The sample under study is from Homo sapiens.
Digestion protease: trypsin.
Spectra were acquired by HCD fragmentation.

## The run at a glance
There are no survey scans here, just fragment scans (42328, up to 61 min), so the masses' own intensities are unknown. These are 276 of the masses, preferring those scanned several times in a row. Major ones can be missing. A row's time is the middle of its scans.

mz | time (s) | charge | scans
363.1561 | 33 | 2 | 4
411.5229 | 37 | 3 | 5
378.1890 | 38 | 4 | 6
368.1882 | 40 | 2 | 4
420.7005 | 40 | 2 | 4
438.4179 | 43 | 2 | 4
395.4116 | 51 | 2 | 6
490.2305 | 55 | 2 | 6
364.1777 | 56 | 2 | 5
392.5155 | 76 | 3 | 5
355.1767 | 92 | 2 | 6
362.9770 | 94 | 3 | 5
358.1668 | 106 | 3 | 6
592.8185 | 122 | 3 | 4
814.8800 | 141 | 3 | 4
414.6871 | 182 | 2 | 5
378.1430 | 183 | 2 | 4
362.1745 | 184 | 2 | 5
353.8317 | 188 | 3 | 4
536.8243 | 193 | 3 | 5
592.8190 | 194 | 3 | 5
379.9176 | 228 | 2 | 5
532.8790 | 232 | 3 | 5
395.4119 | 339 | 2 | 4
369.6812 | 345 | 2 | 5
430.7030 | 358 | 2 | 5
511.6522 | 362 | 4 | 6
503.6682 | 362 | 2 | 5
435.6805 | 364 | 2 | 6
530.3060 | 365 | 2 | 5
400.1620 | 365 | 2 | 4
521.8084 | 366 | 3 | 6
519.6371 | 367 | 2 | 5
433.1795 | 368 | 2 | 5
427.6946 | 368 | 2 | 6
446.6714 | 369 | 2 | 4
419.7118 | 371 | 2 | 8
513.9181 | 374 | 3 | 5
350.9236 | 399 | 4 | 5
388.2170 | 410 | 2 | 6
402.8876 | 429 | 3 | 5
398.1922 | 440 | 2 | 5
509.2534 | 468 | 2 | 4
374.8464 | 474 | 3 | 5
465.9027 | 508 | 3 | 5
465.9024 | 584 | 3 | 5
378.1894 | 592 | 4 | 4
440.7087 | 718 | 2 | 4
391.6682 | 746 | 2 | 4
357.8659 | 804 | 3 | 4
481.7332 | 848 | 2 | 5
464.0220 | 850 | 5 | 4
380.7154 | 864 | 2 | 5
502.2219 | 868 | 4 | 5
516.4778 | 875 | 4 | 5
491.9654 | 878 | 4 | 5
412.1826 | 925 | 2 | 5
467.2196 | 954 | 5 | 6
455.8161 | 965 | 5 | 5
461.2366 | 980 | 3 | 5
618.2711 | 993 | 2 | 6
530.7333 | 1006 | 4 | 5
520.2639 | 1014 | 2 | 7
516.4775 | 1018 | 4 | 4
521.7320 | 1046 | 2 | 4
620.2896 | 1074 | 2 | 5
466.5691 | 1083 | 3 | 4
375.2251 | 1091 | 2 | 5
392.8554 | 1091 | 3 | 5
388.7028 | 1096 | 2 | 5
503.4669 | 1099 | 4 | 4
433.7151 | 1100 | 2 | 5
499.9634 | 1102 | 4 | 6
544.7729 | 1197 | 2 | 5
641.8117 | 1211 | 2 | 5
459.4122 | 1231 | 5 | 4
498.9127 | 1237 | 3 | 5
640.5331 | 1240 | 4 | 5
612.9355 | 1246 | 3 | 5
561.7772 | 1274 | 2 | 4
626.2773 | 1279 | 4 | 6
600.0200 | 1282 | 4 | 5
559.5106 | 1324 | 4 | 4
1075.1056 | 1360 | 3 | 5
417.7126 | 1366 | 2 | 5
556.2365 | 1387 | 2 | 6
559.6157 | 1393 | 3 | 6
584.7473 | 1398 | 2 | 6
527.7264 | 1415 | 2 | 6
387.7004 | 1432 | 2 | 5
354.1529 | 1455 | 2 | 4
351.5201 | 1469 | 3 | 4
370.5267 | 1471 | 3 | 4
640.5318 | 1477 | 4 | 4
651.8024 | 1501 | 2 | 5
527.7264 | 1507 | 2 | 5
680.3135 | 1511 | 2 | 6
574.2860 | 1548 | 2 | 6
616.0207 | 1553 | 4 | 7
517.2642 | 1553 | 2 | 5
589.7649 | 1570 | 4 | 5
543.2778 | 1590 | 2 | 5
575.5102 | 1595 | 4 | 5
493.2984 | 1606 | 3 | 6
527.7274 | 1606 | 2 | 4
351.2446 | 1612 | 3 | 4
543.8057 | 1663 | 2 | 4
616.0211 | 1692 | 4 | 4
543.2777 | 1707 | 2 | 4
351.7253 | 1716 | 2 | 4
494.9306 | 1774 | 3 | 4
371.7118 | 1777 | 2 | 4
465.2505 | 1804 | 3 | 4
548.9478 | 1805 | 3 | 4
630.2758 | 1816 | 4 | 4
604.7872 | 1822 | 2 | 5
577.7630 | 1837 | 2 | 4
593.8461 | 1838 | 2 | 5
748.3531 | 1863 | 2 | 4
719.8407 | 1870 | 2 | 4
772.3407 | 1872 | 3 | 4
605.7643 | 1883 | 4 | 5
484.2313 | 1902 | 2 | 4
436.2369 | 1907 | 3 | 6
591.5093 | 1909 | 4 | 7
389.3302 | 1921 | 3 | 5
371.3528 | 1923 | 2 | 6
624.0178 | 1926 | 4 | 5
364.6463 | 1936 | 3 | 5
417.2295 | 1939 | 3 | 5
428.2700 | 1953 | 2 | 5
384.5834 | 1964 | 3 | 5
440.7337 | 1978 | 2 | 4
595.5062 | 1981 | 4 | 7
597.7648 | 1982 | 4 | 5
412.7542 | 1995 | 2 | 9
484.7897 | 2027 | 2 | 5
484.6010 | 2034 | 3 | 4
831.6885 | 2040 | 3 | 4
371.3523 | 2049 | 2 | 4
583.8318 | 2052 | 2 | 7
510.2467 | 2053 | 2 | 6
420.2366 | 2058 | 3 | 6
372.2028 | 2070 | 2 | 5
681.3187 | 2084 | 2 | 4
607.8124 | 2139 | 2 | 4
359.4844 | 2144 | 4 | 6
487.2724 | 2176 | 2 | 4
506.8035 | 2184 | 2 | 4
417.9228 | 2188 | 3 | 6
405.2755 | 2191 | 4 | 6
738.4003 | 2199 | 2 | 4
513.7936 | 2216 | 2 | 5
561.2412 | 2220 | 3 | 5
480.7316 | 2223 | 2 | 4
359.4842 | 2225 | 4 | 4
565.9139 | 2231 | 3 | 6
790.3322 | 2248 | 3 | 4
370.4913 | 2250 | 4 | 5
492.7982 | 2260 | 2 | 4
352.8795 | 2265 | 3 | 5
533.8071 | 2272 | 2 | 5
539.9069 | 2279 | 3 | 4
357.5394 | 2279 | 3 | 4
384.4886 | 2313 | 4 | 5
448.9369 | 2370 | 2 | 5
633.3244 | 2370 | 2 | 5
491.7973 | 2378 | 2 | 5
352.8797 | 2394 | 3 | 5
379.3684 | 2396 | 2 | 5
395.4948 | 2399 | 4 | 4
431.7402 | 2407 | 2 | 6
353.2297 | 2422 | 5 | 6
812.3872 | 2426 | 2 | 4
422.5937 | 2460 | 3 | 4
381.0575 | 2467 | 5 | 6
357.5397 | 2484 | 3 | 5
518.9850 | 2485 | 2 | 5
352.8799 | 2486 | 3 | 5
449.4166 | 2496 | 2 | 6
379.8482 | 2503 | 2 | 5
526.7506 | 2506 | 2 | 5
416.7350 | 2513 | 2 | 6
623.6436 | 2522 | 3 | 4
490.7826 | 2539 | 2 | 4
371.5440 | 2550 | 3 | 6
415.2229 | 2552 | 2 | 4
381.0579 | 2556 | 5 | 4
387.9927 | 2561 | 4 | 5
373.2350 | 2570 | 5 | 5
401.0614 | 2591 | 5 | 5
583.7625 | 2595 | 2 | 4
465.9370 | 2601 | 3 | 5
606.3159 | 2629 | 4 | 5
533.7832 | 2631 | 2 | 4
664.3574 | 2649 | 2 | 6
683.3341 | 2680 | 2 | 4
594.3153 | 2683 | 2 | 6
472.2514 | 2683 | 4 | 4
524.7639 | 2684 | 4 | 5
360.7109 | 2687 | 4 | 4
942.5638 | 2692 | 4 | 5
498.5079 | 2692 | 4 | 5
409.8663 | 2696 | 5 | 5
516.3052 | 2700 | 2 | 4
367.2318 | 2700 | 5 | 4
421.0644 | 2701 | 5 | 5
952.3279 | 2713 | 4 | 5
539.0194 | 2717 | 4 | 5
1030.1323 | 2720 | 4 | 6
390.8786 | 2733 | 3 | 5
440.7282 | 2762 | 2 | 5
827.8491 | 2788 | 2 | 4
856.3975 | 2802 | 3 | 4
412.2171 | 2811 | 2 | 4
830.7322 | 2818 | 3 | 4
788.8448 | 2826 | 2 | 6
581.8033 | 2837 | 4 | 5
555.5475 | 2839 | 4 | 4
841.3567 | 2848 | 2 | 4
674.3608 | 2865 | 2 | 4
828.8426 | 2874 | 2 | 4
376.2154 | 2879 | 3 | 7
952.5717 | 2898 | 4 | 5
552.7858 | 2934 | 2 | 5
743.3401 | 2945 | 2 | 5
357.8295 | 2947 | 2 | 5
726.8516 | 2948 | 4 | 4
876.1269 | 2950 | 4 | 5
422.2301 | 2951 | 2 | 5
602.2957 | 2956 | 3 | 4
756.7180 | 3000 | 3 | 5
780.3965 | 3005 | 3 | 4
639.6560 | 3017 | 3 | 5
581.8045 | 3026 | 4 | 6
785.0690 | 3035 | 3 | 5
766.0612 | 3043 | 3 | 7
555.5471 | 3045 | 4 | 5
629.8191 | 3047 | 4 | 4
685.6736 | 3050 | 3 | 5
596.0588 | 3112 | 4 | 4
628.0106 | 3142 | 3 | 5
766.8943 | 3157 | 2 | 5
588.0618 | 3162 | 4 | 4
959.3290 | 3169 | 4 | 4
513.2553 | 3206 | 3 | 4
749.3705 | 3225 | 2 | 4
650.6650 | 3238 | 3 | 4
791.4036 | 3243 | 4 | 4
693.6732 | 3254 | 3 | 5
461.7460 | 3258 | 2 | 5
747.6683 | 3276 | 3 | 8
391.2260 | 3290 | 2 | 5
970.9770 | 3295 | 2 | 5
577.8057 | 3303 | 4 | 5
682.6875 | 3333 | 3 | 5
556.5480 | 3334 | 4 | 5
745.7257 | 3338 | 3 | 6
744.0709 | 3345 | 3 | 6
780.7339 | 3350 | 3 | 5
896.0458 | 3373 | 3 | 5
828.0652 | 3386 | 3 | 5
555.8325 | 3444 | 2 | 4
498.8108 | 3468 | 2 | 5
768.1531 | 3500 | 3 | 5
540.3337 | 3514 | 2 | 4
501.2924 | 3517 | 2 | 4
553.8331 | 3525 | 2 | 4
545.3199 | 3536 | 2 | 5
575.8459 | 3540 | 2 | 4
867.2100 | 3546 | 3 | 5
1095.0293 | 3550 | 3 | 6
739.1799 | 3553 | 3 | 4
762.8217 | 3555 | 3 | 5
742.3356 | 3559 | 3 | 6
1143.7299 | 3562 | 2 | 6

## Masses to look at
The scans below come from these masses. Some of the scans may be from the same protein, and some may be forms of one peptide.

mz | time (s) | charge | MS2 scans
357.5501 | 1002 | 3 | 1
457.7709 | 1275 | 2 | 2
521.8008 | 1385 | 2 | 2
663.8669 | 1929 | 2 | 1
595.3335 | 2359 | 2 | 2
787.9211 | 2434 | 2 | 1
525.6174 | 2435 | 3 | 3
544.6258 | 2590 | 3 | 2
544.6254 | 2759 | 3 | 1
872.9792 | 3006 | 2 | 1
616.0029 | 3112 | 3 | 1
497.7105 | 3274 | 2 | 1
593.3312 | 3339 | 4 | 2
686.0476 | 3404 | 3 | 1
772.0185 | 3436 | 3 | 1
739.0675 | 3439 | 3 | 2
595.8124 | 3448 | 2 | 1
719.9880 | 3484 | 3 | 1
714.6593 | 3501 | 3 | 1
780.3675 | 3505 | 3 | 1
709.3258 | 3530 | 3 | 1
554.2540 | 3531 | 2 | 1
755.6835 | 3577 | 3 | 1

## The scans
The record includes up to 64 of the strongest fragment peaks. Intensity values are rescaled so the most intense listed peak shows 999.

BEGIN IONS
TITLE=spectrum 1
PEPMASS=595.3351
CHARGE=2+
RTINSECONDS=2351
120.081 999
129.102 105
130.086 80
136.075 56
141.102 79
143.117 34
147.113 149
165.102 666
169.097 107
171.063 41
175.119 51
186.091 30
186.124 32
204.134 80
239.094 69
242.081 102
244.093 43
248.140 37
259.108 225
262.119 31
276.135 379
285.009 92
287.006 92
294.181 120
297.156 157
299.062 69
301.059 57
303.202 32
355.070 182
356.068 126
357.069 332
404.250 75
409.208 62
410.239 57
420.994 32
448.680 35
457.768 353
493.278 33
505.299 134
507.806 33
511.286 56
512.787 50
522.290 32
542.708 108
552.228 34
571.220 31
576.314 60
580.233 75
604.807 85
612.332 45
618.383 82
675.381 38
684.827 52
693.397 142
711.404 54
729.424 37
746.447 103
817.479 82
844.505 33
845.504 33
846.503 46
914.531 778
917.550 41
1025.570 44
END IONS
Best hit: FQPAQLTTVGK, 0.99
Matched peaks:
- F immonium, 120.081
- y1-18, 129.102
- y1-17, 130.086
- int. PA-28, 141.102
- y1, 147.113
- int. PA, 169.097
- y2-18, 186.124
- y2, 204.134
- a2, 248.140
- b2-17, 259.108
- b2, 276.135
- int. QPA, 297.156
- y3, 303.202
- y4, 404.250
- int. PAQL, 410.239
- y9^2, 457.768
- y5, 505.299
- int. PAQLT, 511.286
- y10-18^2, 512.787
- int. PAQLTT, 612.332
- y6, 618.383
- y7, 746.447
- y8, 817.479
- y9, 914.531
- y10-17, 1025.570

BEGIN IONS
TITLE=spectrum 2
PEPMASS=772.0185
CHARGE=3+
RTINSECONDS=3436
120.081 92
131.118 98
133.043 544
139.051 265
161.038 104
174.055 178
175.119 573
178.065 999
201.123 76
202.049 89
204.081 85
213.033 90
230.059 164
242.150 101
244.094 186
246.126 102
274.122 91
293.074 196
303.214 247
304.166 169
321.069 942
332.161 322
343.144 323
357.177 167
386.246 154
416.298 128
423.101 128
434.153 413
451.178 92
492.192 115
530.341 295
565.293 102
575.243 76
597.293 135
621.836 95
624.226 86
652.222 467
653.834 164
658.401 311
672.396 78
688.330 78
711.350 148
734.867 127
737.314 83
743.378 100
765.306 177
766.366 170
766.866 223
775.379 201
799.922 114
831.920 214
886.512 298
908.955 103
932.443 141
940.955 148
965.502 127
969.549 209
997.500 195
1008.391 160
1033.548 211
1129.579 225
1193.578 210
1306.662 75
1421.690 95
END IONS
Best hit: C(+57.02)C(+57.02)LW(+31.99)IQDLC(+57.02)M(+15.99)DLQNLKR, 0.90
Matched peaks:
- a1, 133.043
- y1, 175.119
- int. IQ, 242.150
- int. QD, 244.094
- int. C(+57.02)L-28, 246.126
- int. C(+57.02)L, 274.122
- a2, 293.074
- y2, 303.214
- int. LW(+31.99)-28, 304.166
- b2, 321.069
- int. LW(+31.99), 332.161
- int. IQD, 357.177
- y6^2, 386.246
- y3, 416.298
- int. C(+57.02)M(+15.99)D, 423.101
- b3, 434.153
- int. C(+57.02)LW(+31.99), 492.192
- y4, 530.341
- y9-64^2, 565.293
- int. W(+31.99)IQD, 575.243
- y9^2, 597.293
- y10-64^2, 621.836
- a4, 624.226
- b4, 652.222
- y10^2, 653.834
- y5, 658.401
- y11^2, 711.350
- a5, 737.314
- y12-64^2, 743.378
- b5, 765.306
- y12-18^2, 766.366
- y12-17^2, 766.866
- y12^2, 775.379
- y13-64^2, 799.922
- y13^2, 831.920
- y7, 886.512
- y14-64^2, 908.955
- y14-17^2, 932.443
- y14^2, 940.955
- y15-64^2, 965.502
- y8-64, 969.549
- y15^2, 997.500
- b7, 1008.391
- y8, 1033.548
- y9-64, 1129.579
- y9, 1193.578
- y10, 1306.662
- y11, 1421.690

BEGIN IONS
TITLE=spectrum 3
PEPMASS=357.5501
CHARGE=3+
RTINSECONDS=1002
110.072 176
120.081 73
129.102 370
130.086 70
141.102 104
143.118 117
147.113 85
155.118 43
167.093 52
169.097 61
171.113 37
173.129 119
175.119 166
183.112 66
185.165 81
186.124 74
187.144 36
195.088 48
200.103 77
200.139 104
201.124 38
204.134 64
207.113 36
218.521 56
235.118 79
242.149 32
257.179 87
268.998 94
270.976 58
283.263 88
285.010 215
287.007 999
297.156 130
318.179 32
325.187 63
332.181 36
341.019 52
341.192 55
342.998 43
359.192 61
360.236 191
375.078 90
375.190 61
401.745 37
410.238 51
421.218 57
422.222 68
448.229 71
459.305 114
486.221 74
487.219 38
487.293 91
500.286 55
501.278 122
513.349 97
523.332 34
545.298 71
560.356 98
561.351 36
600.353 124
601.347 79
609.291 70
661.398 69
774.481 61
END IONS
Best hit: PAQLTTVGKR, 0.99
Matched peaks:
- a2, 141.102
- b2, 169.097
- y1, 175.119
- b3, 297.156
- y3, 360.236
- b4, 410.238
- y4, 459.305
- y9^2, 487.293
- y5, 560.356
- y6, 661.398
- y7, 774.481

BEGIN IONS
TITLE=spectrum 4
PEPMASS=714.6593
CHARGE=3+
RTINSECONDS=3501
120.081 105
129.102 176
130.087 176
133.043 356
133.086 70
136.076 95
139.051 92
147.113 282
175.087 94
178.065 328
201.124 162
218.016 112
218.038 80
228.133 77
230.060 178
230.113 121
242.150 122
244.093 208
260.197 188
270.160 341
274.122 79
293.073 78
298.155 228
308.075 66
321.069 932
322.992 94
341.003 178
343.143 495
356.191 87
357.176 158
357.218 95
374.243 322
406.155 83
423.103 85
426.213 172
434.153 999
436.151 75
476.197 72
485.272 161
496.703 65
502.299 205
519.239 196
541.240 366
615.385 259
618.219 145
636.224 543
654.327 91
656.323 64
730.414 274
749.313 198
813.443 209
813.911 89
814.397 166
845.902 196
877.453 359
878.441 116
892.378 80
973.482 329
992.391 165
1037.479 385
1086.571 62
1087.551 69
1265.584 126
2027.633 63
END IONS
Best hit: C(+57.02)C(+57.02)LW(+15.99)IQDLC(+57.02)M(+15.99)DLQNLK, 0.90
Matched peaks:
- y1-18, 129.102
- y1-17, 130.087
- a1, 133.043
- y1, 147.113
- int. NL, 228.133
- int. IQ, 242.150
- int. QD, 244.093
- y2, 260.197
- int. C(+57.02)L, 274.122
- a2, 293.073
- int. C(+57.02)M(+15.99), 308.075
- b2, 321.069
- int. LQN, 356.191
- int. IQD, 357.176
- y3-17, 357.218
- y3, 374.243
- a3, 406.155
- int. C(+57.02)M(+15.99)D, 423.103
- b3, 434.153
- int. C(+57.02)LW(+15.99), 476.197
- y4-17, 485.272
- y4, 502.299
- y8^2, 519.239
- y5, 615.385
- b4-18, 618.219
- b4, 636.224
- y6, 730.414
- b5, 749.313
- y7-64, 813.443
- y13-18^2, 845.902
- y7, 877.453
- y8-64, 973.482
- b7, 992.391
- y8, 1037.479
- y10, 1265.584

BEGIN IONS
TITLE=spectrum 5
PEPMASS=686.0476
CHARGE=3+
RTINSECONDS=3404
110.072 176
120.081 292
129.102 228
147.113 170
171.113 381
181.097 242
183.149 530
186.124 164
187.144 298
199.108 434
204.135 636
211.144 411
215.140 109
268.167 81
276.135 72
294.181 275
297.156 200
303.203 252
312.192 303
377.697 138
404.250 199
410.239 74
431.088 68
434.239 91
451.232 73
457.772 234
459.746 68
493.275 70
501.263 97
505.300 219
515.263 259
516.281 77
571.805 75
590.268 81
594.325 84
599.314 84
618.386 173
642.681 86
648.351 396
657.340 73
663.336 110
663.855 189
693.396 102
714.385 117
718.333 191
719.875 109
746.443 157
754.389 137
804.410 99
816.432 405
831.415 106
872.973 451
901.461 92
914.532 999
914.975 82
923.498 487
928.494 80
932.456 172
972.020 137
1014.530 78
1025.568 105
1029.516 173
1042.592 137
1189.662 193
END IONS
Relative to scan 1, the neutral mass is about 866.47 Da heavier. Recurring here: scan 1's y2, y3, y4, y5, y6, y7, y9 and y9^2.
Best hit: LPTLGFTHFQPAQLTTVGK, 0.99
Matched peaks:
- H immonium, 110.072
- F immonium, 120.081
- y1-18, 129.102
- y1, 147.113
- int. LG, 171.113
- int. PT-18, 181.097
- a2, 183.149
- y2-18, 186.124
- int. TL-28, 187.144
- int. PT, 199.108
- y2, 204.135
- b2, 211.144
- int. TL, 215.140
- int. FQ, 276.135
- b3-18, 294.181
- int. QPA, 297.156
- y3, 303.203
- b3, 312.192
- y4, 404.250
- int. PAQL, 410.239
- b8^2, 434.239
- y9^2, 457.772
- y5, 505.300
- int. PTLGF, 516.281
- b10^2, 571.805
- y6, 618.386
- y18^3, 648.351
- y12^2, 663.855
- y13^2, 714.385
- b13^2, 719.875
- y7, 746.443
- y15^2, 816.432
- y16^2, 872.973
- y9, 914.532
- y17-17^2, 914.975
- y17^2, 923.498
- y18^2, 972.020
- b9, 1014.530
- y10-17, 1025.568
- y10, 1042.592
- y11, 1189.662

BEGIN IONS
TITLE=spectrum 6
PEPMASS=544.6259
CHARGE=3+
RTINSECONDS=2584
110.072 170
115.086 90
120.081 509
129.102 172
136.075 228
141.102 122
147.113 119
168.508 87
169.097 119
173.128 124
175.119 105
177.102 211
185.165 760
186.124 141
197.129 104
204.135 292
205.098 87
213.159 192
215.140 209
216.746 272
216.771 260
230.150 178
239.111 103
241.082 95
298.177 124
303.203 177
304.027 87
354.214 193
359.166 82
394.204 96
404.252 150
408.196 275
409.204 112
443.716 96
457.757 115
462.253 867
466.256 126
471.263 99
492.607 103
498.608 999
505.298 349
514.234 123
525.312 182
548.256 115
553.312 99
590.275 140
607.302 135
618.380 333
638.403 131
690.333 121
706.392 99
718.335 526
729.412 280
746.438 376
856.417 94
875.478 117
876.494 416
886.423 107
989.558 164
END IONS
Compared with scan 5, this peptide measures about 424.27 Da lighter. Recurring here: that scan's y1, y2, y3, y4, y5, y6 and y7. Shifted by that mass: that scan's b9 to 590.275 (b5 here).
Best hit: GFTHFQPAQLTTVGK, 0.99
Matched peaks:
- H immonium, 110.072
- F immonium, 120.081
- y1-18, 129.102
- y1, 147.113
- a2, 177.102
- y2-18, 186.124
- y2, 204.135
- b2, 205.098
- y3, 303.203
- y4, 404.252
- b7^2, 408.196
- b8^2, 443.716
- y5, 505.298
- b5, 590.275
- y6, 618.380
- a6, 690.333
- b6, 718.335
- y7-17, 729.412
- y7, 746.438
- b8, 886.423

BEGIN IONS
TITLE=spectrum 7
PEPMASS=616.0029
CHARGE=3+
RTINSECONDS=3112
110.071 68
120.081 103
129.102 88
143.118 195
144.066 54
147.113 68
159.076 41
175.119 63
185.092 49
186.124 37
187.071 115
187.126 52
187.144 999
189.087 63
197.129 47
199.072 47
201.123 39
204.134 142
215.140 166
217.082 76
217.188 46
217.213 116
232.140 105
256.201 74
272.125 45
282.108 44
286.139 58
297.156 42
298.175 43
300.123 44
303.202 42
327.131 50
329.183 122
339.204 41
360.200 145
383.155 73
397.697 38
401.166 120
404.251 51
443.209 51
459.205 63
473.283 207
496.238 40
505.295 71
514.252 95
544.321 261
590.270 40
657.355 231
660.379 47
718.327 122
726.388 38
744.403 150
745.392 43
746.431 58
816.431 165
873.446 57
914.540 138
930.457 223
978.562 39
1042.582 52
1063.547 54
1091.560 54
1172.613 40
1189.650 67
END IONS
Relative to scan 5, the neutral mass is about 210.13 Da lighter. Recurring here: that scan's y3, y4, y5, y7, y9, y10, y11 and y15^2.
Best hit: TLGFTHFQPAQLTTVGK, 0.99
Matched peaks:
- H immonium, 110.071
- F immonium, 120.081
- y1-18, 129.102
- y1, 147.113
- y2-18, 186.124
- a2, 187.144
- b2-18, 197.129
- y2, 204.134
- b2, 215.140
- int. QPA, 297.156
- y3, 303.202
- y4, 404.251
- y5, 505.295
- y7, 746.431
- y15^2, 816.431
- y9, 914.540
- y10, 1042.582
- y11-17, 1172.613
- y11, 1189.650

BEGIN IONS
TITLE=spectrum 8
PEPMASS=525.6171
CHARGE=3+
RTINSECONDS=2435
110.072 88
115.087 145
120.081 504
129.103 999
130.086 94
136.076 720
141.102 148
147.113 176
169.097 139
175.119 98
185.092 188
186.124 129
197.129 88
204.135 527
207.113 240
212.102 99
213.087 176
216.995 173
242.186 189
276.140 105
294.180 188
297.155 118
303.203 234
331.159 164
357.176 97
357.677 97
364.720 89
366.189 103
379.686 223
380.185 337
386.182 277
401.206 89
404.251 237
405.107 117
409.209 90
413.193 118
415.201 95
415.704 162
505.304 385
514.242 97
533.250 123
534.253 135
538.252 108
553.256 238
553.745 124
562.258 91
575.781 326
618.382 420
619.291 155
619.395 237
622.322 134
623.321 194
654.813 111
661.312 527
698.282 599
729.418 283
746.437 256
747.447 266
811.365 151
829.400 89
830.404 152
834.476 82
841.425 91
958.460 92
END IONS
Against scan 6, the neutral mass is about 57.03 Da lighter. Recurring here: scan 6's y1, y2, y3, y4, y5, y6 and y7. Shifted by that mass, divided by the ion's charge: that scan's b5 to 533.250 (b4 here), b6 to 661.312 (b5 here), b7^2 to 379.686 (b6^2 here), b8 to 829.400 (b7 here), b8^2 to 415.201 (b7^2 here).
Best hit: FTHFQPAQLTTVGK, 0.99
Matched peaks:
- H immonium, 110.072
- F immonium, 120.081
- y1-18, 129.103
- y1-17, 130.086
- y1, 147.113
- y2-18, 186.124
- y2, 204.135
- int. QPA, 297.155
- y3, 303.203
- b5^2, 331.159
- y7-18^2, 364.720
- b6^2, 379.686
- b3, 386.182
- y4, 404.251
- int. HFQ, 413.193
- b7^2, 415.201
- y5, 505.304
- int. THFQ, 514.242
- b4, 533.250
- y6, 618.382
- b5, 661.312
- y7-17, 729.418
- y7, 746.437
- b7, 829.400

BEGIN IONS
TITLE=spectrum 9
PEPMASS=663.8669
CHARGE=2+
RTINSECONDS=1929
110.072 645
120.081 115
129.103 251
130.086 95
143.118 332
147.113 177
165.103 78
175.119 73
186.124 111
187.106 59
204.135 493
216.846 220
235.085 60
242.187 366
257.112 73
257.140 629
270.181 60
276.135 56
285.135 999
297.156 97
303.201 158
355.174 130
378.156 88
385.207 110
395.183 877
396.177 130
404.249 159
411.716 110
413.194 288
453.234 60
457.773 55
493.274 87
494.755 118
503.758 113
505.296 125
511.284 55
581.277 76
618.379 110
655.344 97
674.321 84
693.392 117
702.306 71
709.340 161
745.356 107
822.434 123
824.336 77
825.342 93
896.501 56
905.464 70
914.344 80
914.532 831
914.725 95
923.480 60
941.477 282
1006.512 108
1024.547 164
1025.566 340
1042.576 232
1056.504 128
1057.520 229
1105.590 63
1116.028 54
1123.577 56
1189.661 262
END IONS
Compared with scan 1, this peptide measures about 137.06 Da heavier. The peaks in common include that scan's y1, y2, y3, y4, y5, y6, y9 and y9^2. Shifted by that mass: scan 1's b2 to 413.194 (b3 here).
Best hit: HFQPAQLTTVGK, 0.99
Matched peaks:
- H immonium, 110.072
- F immonium, 120.081
- y1-18, 129.103
- y1-17, 130.086
- y1, 147.113
- y2-18, 186.124
- y2-17, 187.106
- y2, 204.135
- a2, 257.140
- int. FQ, 276.135
- b2, 285.135
- int. QPA, 297.156
- y3, 303.201
- b6^2, 355.174
- b3-18, 395.183
- y4, 404.249
- b7^2, 411.716
- b3, 413.194
- b8-18^2, 453.234
- y9^2, 457.773
- b9-18^2, 503.758
- y5, 505.296
- int. PAQLT, 511.284
- b5, 581.277
- y6, 618.379
- parent-17^2, 655.344
- b6, 709.340
- b7, 822.434
- b8-18, 905.464
- y9, 914.532
- b8, 923.480
- b9-18, 1006.512
- y10-17, 1025.566
- y10, 1042.576
- b10-18, 1105.590
- b10, 1123.577
- y11, 1189.661

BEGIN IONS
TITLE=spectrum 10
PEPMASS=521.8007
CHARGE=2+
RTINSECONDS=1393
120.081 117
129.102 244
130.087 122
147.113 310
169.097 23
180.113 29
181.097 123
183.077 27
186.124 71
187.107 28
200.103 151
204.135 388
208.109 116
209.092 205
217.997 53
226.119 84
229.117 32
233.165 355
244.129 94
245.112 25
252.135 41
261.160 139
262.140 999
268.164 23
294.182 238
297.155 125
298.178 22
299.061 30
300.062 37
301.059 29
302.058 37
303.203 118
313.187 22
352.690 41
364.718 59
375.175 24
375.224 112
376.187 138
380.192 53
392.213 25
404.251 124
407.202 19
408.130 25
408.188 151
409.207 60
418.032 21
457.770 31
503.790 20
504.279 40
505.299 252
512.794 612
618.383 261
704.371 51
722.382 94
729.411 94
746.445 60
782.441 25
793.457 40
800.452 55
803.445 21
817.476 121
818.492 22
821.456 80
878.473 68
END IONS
Compared with scan 1, the neutral mass is about 147.07 Da lighter. The peaks in common include scan 1's y2, y3, y4, y5, y6, y7, y8 and y9^2.
Best hit: QPAQLTTVGK, 0.99
Matched peaks:
- y1-18, 129.102
- y1-17, 130.087
- y1, 147.113
- int. PA, 169.097
- y2-18, 186.124
- y2-17, 187.107
- int. AQ, 200.103
- y2, 204.135
- b2-18, 208.109
- b2-17, 209.092
- b2, 226.119
- b3, 297.155
- y3, 303.203
- int. AQL, 313.187
- y7-18^2, 364.718
- y4, 404.251
- b4-18, 407.202
- b4-17, 408.188
- y9^2, 457.770
- y5, 505.299
- parent-18^2, 512.794
- y6, 618.383
- b7-18, 722.382
- y7-17, 729.411
- y7, 746.445
- y8-17, 800.452
- y8, 817.476
- b8-18, 821.456
- b9-18, 878.473

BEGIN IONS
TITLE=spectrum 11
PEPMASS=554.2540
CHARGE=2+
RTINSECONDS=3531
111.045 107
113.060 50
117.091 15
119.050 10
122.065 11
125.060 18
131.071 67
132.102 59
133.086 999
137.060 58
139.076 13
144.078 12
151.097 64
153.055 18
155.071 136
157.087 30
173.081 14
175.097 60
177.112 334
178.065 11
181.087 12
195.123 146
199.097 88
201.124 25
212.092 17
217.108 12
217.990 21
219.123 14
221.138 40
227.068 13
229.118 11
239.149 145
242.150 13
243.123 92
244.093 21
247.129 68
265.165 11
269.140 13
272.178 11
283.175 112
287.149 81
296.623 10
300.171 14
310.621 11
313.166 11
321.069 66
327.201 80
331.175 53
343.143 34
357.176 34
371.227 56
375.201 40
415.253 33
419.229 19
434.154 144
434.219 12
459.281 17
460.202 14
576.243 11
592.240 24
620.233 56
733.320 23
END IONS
Best hit: C(+57.02)C(+57.02)LWIQDL, 0.85; alternatively other, 0.15
Matched peaks:
- y1, 132.102
- y2-18, 229.118
- y2, 247.129
- b2, 321.069
- y3-18, 357.176
- b3, 434.154
- a4, 592.240
- b4, 620.233
- b5, 733.320

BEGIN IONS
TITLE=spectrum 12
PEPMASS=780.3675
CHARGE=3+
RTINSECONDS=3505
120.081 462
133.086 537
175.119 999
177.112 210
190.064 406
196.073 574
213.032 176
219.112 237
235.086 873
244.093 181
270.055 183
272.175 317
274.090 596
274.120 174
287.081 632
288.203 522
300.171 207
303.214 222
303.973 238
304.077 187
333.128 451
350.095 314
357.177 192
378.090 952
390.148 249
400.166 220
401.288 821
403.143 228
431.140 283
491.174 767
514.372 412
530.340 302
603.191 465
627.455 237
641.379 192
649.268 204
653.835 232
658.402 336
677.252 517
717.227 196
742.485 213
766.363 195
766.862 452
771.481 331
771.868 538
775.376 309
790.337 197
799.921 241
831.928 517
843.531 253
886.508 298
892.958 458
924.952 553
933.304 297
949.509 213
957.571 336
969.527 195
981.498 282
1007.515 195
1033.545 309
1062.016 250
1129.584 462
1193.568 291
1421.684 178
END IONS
Relative to scan 2, this peptide measures about 25.05 Da heavier. Shared peaks include scan 2's y5, y7, y8, y9, y10^2, y11, y12^2 and y13^2. Moved by the same mass: scan 2's b5 to 790.337.
Best hit: (+57.02)-C(+57.02)C(+57.02)LWIQDLC(+57.02)M(+15.99)DLQNLKR, 0.90
Matched peaks:
- y1, 175.119
- a1, 190.064
- y2, 303.214
- a2, 350.095
- int. IQD, 357.177
- b2, 378.090
- b3, 491.174
- y4, 530.340
- y5-17, 641.379
- y10^2, 653.835
- y5, 658.402
- b4, 677.252
- y12-18^2, 766.363
- y12-17^2, 766.862
- y6, 771.481
- y12^2, 775.376
- b5, 790.337
- y13-64^2, 799.921
- y13^2, 831.928
- y7, 886.508
- y14-64^2, 892.958
- y14^2, 924.952
- y15^2, 981.498
- y8, 1033.545
- y9-64, 1129.584
- y9, 1193.568
- y11, 1421.684

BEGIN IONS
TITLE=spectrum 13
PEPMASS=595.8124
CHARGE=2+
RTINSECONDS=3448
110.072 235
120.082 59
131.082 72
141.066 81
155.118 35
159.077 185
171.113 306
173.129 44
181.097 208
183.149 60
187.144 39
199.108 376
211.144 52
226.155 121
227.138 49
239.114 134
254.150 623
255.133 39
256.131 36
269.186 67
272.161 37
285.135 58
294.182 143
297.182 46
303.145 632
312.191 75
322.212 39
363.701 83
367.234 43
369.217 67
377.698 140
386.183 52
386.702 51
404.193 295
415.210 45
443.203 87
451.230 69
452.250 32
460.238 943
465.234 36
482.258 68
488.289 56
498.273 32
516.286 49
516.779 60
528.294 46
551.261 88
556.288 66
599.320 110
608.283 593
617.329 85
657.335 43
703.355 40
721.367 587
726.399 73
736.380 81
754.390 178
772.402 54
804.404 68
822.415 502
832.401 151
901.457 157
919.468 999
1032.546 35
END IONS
Best hit: ASLPTLGFTHF, 0.90
Matched peaks:
- H immonium, 110.072
- F immonium, 120.082
- a2, 131.082
- b2-18, 141.066
- b2, 159.077
- int. LG, 171.113
- int. PT-18, 181.097
- int. LP-28, 183.149
- int. PT, 199.108
- int. LP, 211.144
- int. TH, 239.114
- b3-18, 254.150
- b3, 272.161
- y2-18, 285.135
- int. LPT-18, 294.182
- y2, 303.145
- int. LPT, 312.191
- b4, 369.217
- y3-18, 386.183
- y3, 404.193
- int. GFTH, 443.203
- y8-18^2, 451.230
- b5-18, 452.250
- y8^2, 460.238
- int. PTLGF, 516.286
- y9^2, 516.779
- y4, 551.261
- y5, 608.283
- int. PTLGFT, 617.329
- y6-18, 703.355
- y6, 721.367
- y7-18, 804.404
- y7, 822.415
- y8-18, 901.457
- y8, 919.468
- y9, 1032.546

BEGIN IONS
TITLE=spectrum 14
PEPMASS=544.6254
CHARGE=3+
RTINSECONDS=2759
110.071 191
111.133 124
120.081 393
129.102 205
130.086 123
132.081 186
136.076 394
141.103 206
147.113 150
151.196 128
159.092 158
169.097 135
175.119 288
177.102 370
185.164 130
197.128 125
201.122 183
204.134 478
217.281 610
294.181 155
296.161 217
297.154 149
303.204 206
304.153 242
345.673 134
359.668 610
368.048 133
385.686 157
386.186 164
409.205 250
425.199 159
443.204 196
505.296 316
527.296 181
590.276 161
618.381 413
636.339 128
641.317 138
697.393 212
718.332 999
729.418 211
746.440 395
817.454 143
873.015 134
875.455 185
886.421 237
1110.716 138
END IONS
The same precursor as scan 6, but 3 min later. Recurring here: scan 6's b6, b8, y1, y2, y3, y5, y6 and y7.
Best hit: GFTHFQPAQLTTVGK, 0.99
Matched peaks:
- H immonium, 110.071
- F immonium, 120.081
- y1-18, 129.102
- y1-17, 130.086
- int. PA-28, 141.103
- y1, 147.113
- int. PA, 169.097
- a2, 177.102
- int. TV, 201.122
- y2, 204.134
- int. QPA, 297.154
- y3, 303.204
- b6^2, 359.668
- int. FTH, 386.186
- b4-18, 425.199
- b4, 443.204
- y5, 505.296
- b5, 590.276
- y6, 618.381
- b6, 718.332
- y7-17, 729.418
- y7, 746.440
- b8, 886.421

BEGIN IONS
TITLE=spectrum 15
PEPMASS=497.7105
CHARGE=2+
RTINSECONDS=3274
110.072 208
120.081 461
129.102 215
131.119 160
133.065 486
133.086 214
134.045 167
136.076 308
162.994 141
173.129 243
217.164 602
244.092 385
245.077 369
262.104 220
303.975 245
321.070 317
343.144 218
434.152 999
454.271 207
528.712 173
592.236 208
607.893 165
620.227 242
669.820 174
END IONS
Compared with scan 11, this peptide measures about 113.09 Da lighter. Shared peaks include scan 11's b2, b3 and b4. Shifted by that mass: scan 11's y2 to 134.045 (y1 here).
Best hit: C(+57.02)C(+57.02)LWIQD, 0.99
Matched peaks:
- y1, 134.045
- y2-18, 244.092
- y2-17, 245.077
- y2, 262.104
- b2, 321.070
- b3, 434.152
- a4, 592.236
- b4, 620.227

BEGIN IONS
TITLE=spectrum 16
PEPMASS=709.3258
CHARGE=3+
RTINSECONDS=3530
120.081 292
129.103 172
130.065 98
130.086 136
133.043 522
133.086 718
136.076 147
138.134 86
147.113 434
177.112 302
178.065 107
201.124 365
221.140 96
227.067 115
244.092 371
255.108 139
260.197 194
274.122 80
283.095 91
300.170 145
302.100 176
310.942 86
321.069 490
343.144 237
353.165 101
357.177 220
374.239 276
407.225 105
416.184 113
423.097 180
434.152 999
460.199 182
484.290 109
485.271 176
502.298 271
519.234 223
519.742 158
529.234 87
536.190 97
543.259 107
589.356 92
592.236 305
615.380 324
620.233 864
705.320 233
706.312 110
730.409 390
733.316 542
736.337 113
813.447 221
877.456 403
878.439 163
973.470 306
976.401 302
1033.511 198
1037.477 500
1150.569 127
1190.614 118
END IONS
Against scan 4, the neutral mass is about 16.00 Da lighter. Shared peaks include scan 4's y1, y2, y3, y4, y5, y6, y7 and y8. Moved by the same mass: that scan's b4 to 620.233, b5 to 733.316, b7 to 976.401.
Best hit: C(+57.02)C(+57.02)LWIQDLC(+57.02)M(+15.99)DLQNLK, 0.99
Matched peaks:
- y1-18, 129.103
- y1-17, 130.086
- a1, 133.043
- y1, 147.113
- int. QD, 244.092
- y2, 260.197
- int. C(+57.02)L, 274.122
- int. LW, 300.170
- b2, 321.069
- int. IQD, 357.177
- y3, 374.239
- int. C(+57.02)M(+15.99)D, 423.097
- b3, 434.152
- int. C(+57.02)LW, 460.199
- y4-18, 484.290
- y4-17, 485.271
- y4, 502.298
- int. WIQD, 543.259
- a4, 592.236
- y5, 615.380
- b4, 620.233
- a5, 705.320
- y6, 730.409
- b5, 733.316
- y7-64, 813.447
- y7, 877.456
- b7, 976.401
- y8, 1037.477
- y9, 1150.569

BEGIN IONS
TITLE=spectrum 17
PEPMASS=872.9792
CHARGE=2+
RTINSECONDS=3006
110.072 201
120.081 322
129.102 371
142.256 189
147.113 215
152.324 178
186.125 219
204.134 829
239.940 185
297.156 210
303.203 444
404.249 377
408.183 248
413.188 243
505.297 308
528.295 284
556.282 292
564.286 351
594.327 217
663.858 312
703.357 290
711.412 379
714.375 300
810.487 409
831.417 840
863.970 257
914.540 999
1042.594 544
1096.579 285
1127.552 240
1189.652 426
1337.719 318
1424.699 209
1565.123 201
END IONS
Relative to scan 7, this peptide measures about 101.04 Da lighter. Recurring here: that scan's y1, y2, y3, y4, y5, y9, y10 and y11.
Best hit: LGFTHFQPAQLTTVGK, 0.99
Matched peaks:
- H immonium, 110.072
- F immonium, 120.081
- y1-18, 129.102
- y1, 147.113
- y2-18, 186.125
- y2, 204.134
- int. QPA, 297.156
- y3, 303.203
- y4, 404.249
- y5, 505.297
- a5, 528.295
- b5, 556.282
- b10^2, 564.286
- y12^2, 663.858
- b6, 703.357
- y13^2, 714.375
- b7, 831.417
- parent-18^2, 863.970
- y9, 914.540
- y10, 1042.594
- b10, 1127.552
- y11, 1189.652

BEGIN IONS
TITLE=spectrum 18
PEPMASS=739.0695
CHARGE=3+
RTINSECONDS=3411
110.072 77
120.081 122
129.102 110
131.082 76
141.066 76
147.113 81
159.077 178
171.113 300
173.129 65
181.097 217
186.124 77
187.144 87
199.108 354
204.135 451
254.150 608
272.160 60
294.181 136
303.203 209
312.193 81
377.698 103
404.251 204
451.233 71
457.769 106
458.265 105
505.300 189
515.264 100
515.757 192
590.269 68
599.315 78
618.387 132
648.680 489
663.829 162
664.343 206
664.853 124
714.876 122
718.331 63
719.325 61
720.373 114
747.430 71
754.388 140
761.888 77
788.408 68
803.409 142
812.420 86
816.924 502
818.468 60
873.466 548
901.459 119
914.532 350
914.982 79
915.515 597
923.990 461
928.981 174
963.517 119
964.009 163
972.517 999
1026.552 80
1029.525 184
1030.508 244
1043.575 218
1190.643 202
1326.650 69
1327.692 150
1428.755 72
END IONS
Compared with scan 5, the neutral mass is about 159.07 Da heavier. Recurring here: that scan's y1, y2, y3, y4, y5 and y6.
Best hit: ASLPTLGFTHFQPAQ(+0.98)LTTVGK, 0.99
Matched peaks:
- H immonium, 110.072
- F immonium, 120.081
- y1-18, 129.102
- a2, 131.082
- b2-18, 141.066
- y1, 147.113
- b2, 159.077
- int. LG, 171.113
- int. PT-18, 181.097
- y2-18, 186.124
- int. PT, 199.108
- y2, 204.135
- b3-18, 254.150
- b3, 272.160
- int. LPT-18, 294.181
- y3, 303.203
- int. LPT, 312.193
- y4, 404.251
- y9^2, 458.265
- y5, 505.300
- y6, 618.387
- y18^3, 648.680
- y13^2, 714.876
- y7, 747.430
- y14^2, 788.408
- y15^2, 816.924
- y8, 818.468
- y16^2, 873.466
- y17-18^2, 914.982
- y9, 915.515
- y17^2, 923.990
- y18-18^2, 963.517
- y18-17^2, 964.009
- y18^2, 972.517
- y10-17, 1026.552
- y10, 1043.575
- y11, 1190.643
- y12, 1327.692
- y13, 1428.755

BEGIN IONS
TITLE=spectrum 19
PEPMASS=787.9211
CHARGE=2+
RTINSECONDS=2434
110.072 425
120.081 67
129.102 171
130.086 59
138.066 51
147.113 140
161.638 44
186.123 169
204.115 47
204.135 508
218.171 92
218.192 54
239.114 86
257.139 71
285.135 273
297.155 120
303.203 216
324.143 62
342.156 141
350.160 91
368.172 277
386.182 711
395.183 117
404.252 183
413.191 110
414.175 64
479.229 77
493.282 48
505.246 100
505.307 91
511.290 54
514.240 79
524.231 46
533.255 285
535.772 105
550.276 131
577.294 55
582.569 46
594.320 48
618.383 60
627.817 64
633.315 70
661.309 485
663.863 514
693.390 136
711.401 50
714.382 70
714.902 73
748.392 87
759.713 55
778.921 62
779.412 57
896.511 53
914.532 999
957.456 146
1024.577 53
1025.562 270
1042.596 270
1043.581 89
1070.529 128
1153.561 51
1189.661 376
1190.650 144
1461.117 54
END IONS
Same neutral mass as scan 8, in a different charge state and at about the same time. Shared peaks include scan 8's b4, b5, y1, y2, y3, y4, y5 and y6.
Best hit: FTHFQPAQLTTVGK, 0.99
Matched peaks:
- H immonium, 110.072
- F immonium, 120.081
- y1-18, 129.102
- y1-17, 130.086
- y1, 147.113
- y2-18, 186.123
- y2, 204.135
- int. TH, 239.114
- int. HF-28, 257.139
- int. HF, 285.135
- int. QPA, 297.155
- y3, 303.203
- b3-18, 368.172
- b3, 386.182
- y4, 404.252
- int. HFQ, 413.191
- b8^2, 479.229
- y5, 505.307
- int. PAQLT, 511.290
- int. THFQ, 514.240
- b4, 533.255
- b9^2, 535.772
- b10-18^2, 577.294
- y6, 618.383
- b11-18^2, 627.817
- a5, 633.315
- b5, 661.309
- y12^2, 663.863
- y13^2, 714.382
- parent-18^2, 778.921
- parent-17^2, 779.412
- y9-18, 896.511
- y9, 914.532
- b8, 957.456
- y10-18, 1024.577
- y10-17, 1025.562
- y10, 1042.596
- b9, 1070.529
- y11, 1189.661

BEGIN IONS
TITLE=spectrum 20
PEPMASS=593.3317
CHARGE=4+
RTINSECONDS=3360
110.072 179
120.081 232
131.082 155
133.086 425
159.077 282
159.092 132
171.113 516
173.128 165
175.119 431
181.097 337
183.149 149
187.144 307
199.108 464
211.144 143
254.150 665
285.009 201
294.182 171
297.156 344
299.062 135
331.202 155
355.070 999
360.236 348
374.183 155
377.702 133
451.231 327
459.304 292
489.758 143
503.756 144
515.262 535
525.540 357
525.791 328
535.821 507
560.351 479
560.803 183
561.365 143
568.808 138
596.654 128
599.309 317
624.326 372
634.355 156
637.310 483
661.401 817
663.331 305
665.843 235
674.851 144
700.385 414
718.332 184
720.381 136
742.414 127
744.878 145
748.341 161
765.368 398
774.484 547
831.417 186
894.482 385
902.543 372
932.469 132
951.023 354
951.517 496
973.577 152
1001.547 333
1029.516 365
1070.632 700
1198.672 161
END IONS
Against scan 3, the neutral mass is about 1299.67 Da heavier. Recurring here: scan 3's y1, y3, y4, y5, y6 and y7.
Best hit: ASLPTLGFTHFQPAQLTTVGKR, 0.99
Matched peaks:
- H immonium, 110.072
- F immonium, 120.081
- a2, 131.082
- b2, 159.077
- int. LG, 171.113
- y1, 175.119
- int. PT-18, 181.097
- int. LP-28, 183.149
- int. PT, 199.108
- int. LP, 211.144
- b3-18, 254.150
- int. QPA, 297.156
- y6^2, 331.202
- y3, 360.236
- y4, 459.304
- y19^4, 525.540
- y19^4 13C, 525.791
- y10^2, 535.821
- y5, 560.351
- y16^3, 596.654
- y17^3, 634.355
- y6, 661.401
- y19^3, 700.385
- y7, 774.484
- y16^2, 894.482
- y8, 902.543
- y17^2, 951.023
- y9, 973.577
- y18^2, 1001.547
- y10, 1070.632

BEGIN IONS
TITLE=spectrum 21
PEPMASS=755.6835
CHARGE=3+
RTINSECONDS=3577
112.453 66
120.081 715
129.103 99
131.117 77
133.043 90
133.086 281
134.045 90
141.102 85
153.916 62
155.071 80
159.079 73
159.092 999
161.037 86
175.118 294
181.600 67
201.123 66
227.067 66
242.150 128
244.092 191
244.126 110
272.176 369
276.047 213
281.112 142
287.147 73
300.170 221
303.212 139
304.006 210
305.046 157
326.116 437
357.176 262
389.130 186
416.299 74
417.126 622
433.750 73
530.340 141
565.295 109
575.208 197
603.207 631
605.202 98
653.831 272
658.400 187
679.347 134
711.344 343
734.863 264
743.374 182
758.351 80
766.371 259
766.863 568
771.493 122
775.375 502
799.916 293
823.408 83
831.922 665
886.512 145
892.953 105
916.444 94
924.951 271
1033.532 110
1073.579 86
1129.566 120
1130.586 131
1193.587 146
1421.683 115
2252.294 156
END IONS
Best hit: no reliable match

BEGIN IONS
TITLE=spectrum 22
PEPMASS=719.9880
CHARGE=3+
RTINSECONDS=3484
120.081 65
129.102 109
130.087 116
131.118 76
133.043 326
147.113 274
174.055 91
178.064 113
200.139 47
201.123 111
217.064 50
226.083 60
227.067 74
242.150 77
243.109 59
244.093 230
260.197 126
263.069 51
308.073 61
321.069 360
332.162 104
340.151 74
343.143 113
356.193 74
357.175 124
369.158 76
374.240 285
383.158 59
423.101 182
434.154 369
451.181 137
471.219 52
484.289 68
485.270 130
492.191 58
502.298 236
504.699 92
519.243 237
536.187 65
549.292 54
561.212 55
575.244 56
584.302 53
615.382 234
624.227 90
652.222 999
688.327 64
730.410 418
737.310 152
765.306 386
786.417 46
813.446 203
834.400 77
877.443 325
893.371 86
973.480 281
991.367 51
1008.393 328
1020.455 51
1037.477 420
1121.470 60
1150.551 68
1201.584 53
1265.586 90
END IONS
Compared with scan 4, the neutral mass is about 15.99 Da heavier. Recurring here: that scan's y3, y4, y5, y6, y7, y8, y8^2 and y10. Shifted by that mass: scan 4's b4 to 652.222, b5 to 765.306, b7 to 1008.393.
Best hit: C(+57.02)C(+57.02)LW(+31.99)IQDLC(+57.02)M(+15.99)DLQNLK, 0.90
Matched peaks:
- y1-18, 129.102
- y1-17, 130.087
- a1, 133.043
- y1, 147.113
- int. IQ, 242.150
- int. QN, 243.109
- int. QD, 244.093
- y2, 260.197
- int. M(+15.99)D, 263.069
- int. C(+57.02)M(+15.99), 308.073
- b2, 321.069
- int. LW(+31.99), 332.162
- int. LQN, 356.193
- int. IQD, 357.175
- y3, 374.240
- int. C(+57.02)M(+15.99)D, 423.101
- b3, 434.154
- int. DLQN, 471.219
- y4-18, 484.289
- y4-17, 485.270
- int. C(+57.02)LW(+31.99), 492.191
- y4, 502.298
- y8^2, 519.243
- int. DLC(+57.02)M(+15.99), 536.187
- int. W(+31.99)IQD, 575.244
- y5, 615.382
- a4, 624.227
- b4, 652.222
- y11-18^2, 688.327
- y6, 730.410
- a5, 737.310
- b5, 765.306
- y7-64, 813.446
- y7, 877.443
- b6, 893.371
- y8-64, 973.480
- b7-17, 991.367
- b7, 1008.393
- y8-17, 1020.455
- y8, 1037.477
- b8, 1121.470
- y9, 1150.551
- y10-64, 1201.584
- y10, 1265.586

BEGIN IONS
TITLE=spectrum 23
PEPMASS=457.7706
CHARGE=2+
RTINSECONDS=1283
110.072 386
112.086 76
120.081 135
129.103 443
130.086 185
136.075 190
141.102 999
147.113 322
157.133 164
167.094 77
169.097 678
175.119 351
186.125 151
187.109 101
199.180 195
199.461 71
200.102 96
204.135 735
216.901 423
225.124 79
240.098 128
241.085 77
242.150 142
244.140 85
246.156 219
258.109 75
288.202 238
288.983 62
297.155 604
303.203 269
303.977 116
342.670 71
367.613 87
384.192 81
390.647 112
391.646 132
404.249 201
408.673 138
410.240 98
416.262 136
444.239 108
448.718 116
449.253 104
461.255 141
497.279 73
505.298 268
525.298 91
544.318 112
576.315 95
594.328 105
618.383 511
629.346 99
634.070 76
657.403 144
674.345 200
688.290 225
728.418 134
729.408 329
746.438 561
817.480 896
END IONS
Against scan 10, the neutral mass is about 128.06 Da lighter. Shared peaks include that scan's y1, y2, y3, y4, y5, y6, y7 and y8. Moved by the same mass: scan 10's b3 to 169.097 (b2 here).
Best hit: PAQLTTVGK, 0.99
Matched peaks:
- y1-18, 129.103
- y1-17, 130.086
- a2, 141.102
- y1, 147.113
- b2, 169.097
- y2-18, 186.125
- y2-17, 187.109
- int. AQ, 200.102
- y2, 204.135
- int. QL, 242.150
- b3, 297.155
- y3, 303.203
- y4, 404.249
- b4, 410.240
- parent-17^2, 449.253
- y5, 505.298
- b6-18, 594.328
- y6, 618.383
- y7-17, 729.408
- y7, 746.438
- y8, 817.480

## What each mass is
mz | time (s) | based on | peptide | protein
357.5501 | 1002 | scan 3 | PAQLTTVGKR | ADSL
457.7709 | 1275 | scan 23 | PAQLTTVGK | ADSL
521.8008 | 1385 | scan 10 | QPAQLTTVGK | ADSL
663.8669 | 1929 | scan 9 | HFQPAQLTTVGK | ADSL
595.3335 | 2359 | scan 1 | FQPAQLTTVGK | ADSL
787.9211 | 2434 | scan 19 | FTHFQPAQLTTVGK | ADSL
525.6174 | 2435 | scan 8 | FTHFQPAQLTTVGK | ADSL
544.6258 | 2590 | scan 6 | GFTHFQPAQLTTVGK | ADSL
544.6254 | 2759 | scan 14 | GFTHFQPAQLTTVGK | ADSL
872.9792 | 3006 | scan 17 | LGFTHFQPAQLTTVGK | ADSL
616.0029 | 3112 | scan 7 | TLGFTHFQPAQLTTVGK | ADSL
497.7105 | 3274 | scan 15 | C(+57.02)C(+57.02)LWIQD | ADSL
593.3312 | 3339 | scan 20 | ASLPTLGFTHFQPAQLTTVGKR | ADSL
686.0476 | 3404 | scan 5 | LPTLGFTHFQPAQLTTVGK | ADSL
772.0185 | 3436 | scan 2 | C(+57.02)C(+57.02)LW(+31.99)IQDLC(+57.02)M(+15.99)DLQNLKR | ADSL
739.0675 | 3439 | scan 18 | ASLPTLGFTHFQPAQ(+0.98)LTTVGK | ADSL
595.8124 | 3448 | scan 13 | ASLPTLGFTHF | ADSL
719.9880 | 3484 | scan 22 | C(+57.02)C(+57.02)LW(+31.99)IQDLC(+57.02)M(+15.99)DLQNLK | ADSL
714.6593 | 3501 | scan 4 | C(+57.02)C(+57.02)LW(+15.99)IQDLC(+57.02)M(+15.99)DLQNLK | ADSL
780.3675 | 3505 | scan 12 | (+57.02)-C(+57.02)C(+57.02)LWIQDLC(+57.02)M(+15.99)DLQNLKR | ADSL
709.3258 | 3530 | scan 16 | C(+57.02)C(+57.02)LWIQDLC(+57.02)M(+15.99)DLQNLK | ADSL
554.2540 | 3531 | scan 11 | C(+57.02)C(+57.02)LWIQDL | ADSL
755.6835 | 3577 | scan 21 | not assigned | -

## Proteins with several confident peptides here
- Scans 1, 2, 3, 4, 5, 6, 7, 8, 9, 10, 11, 12, 13, 14, 15, 16, 17, 18, 19, 20, 22 and 23: 17 peptides of Adenylosuccinate lyase (ADSL, P30566). These scans cover residues 150-188 of its 484 residues.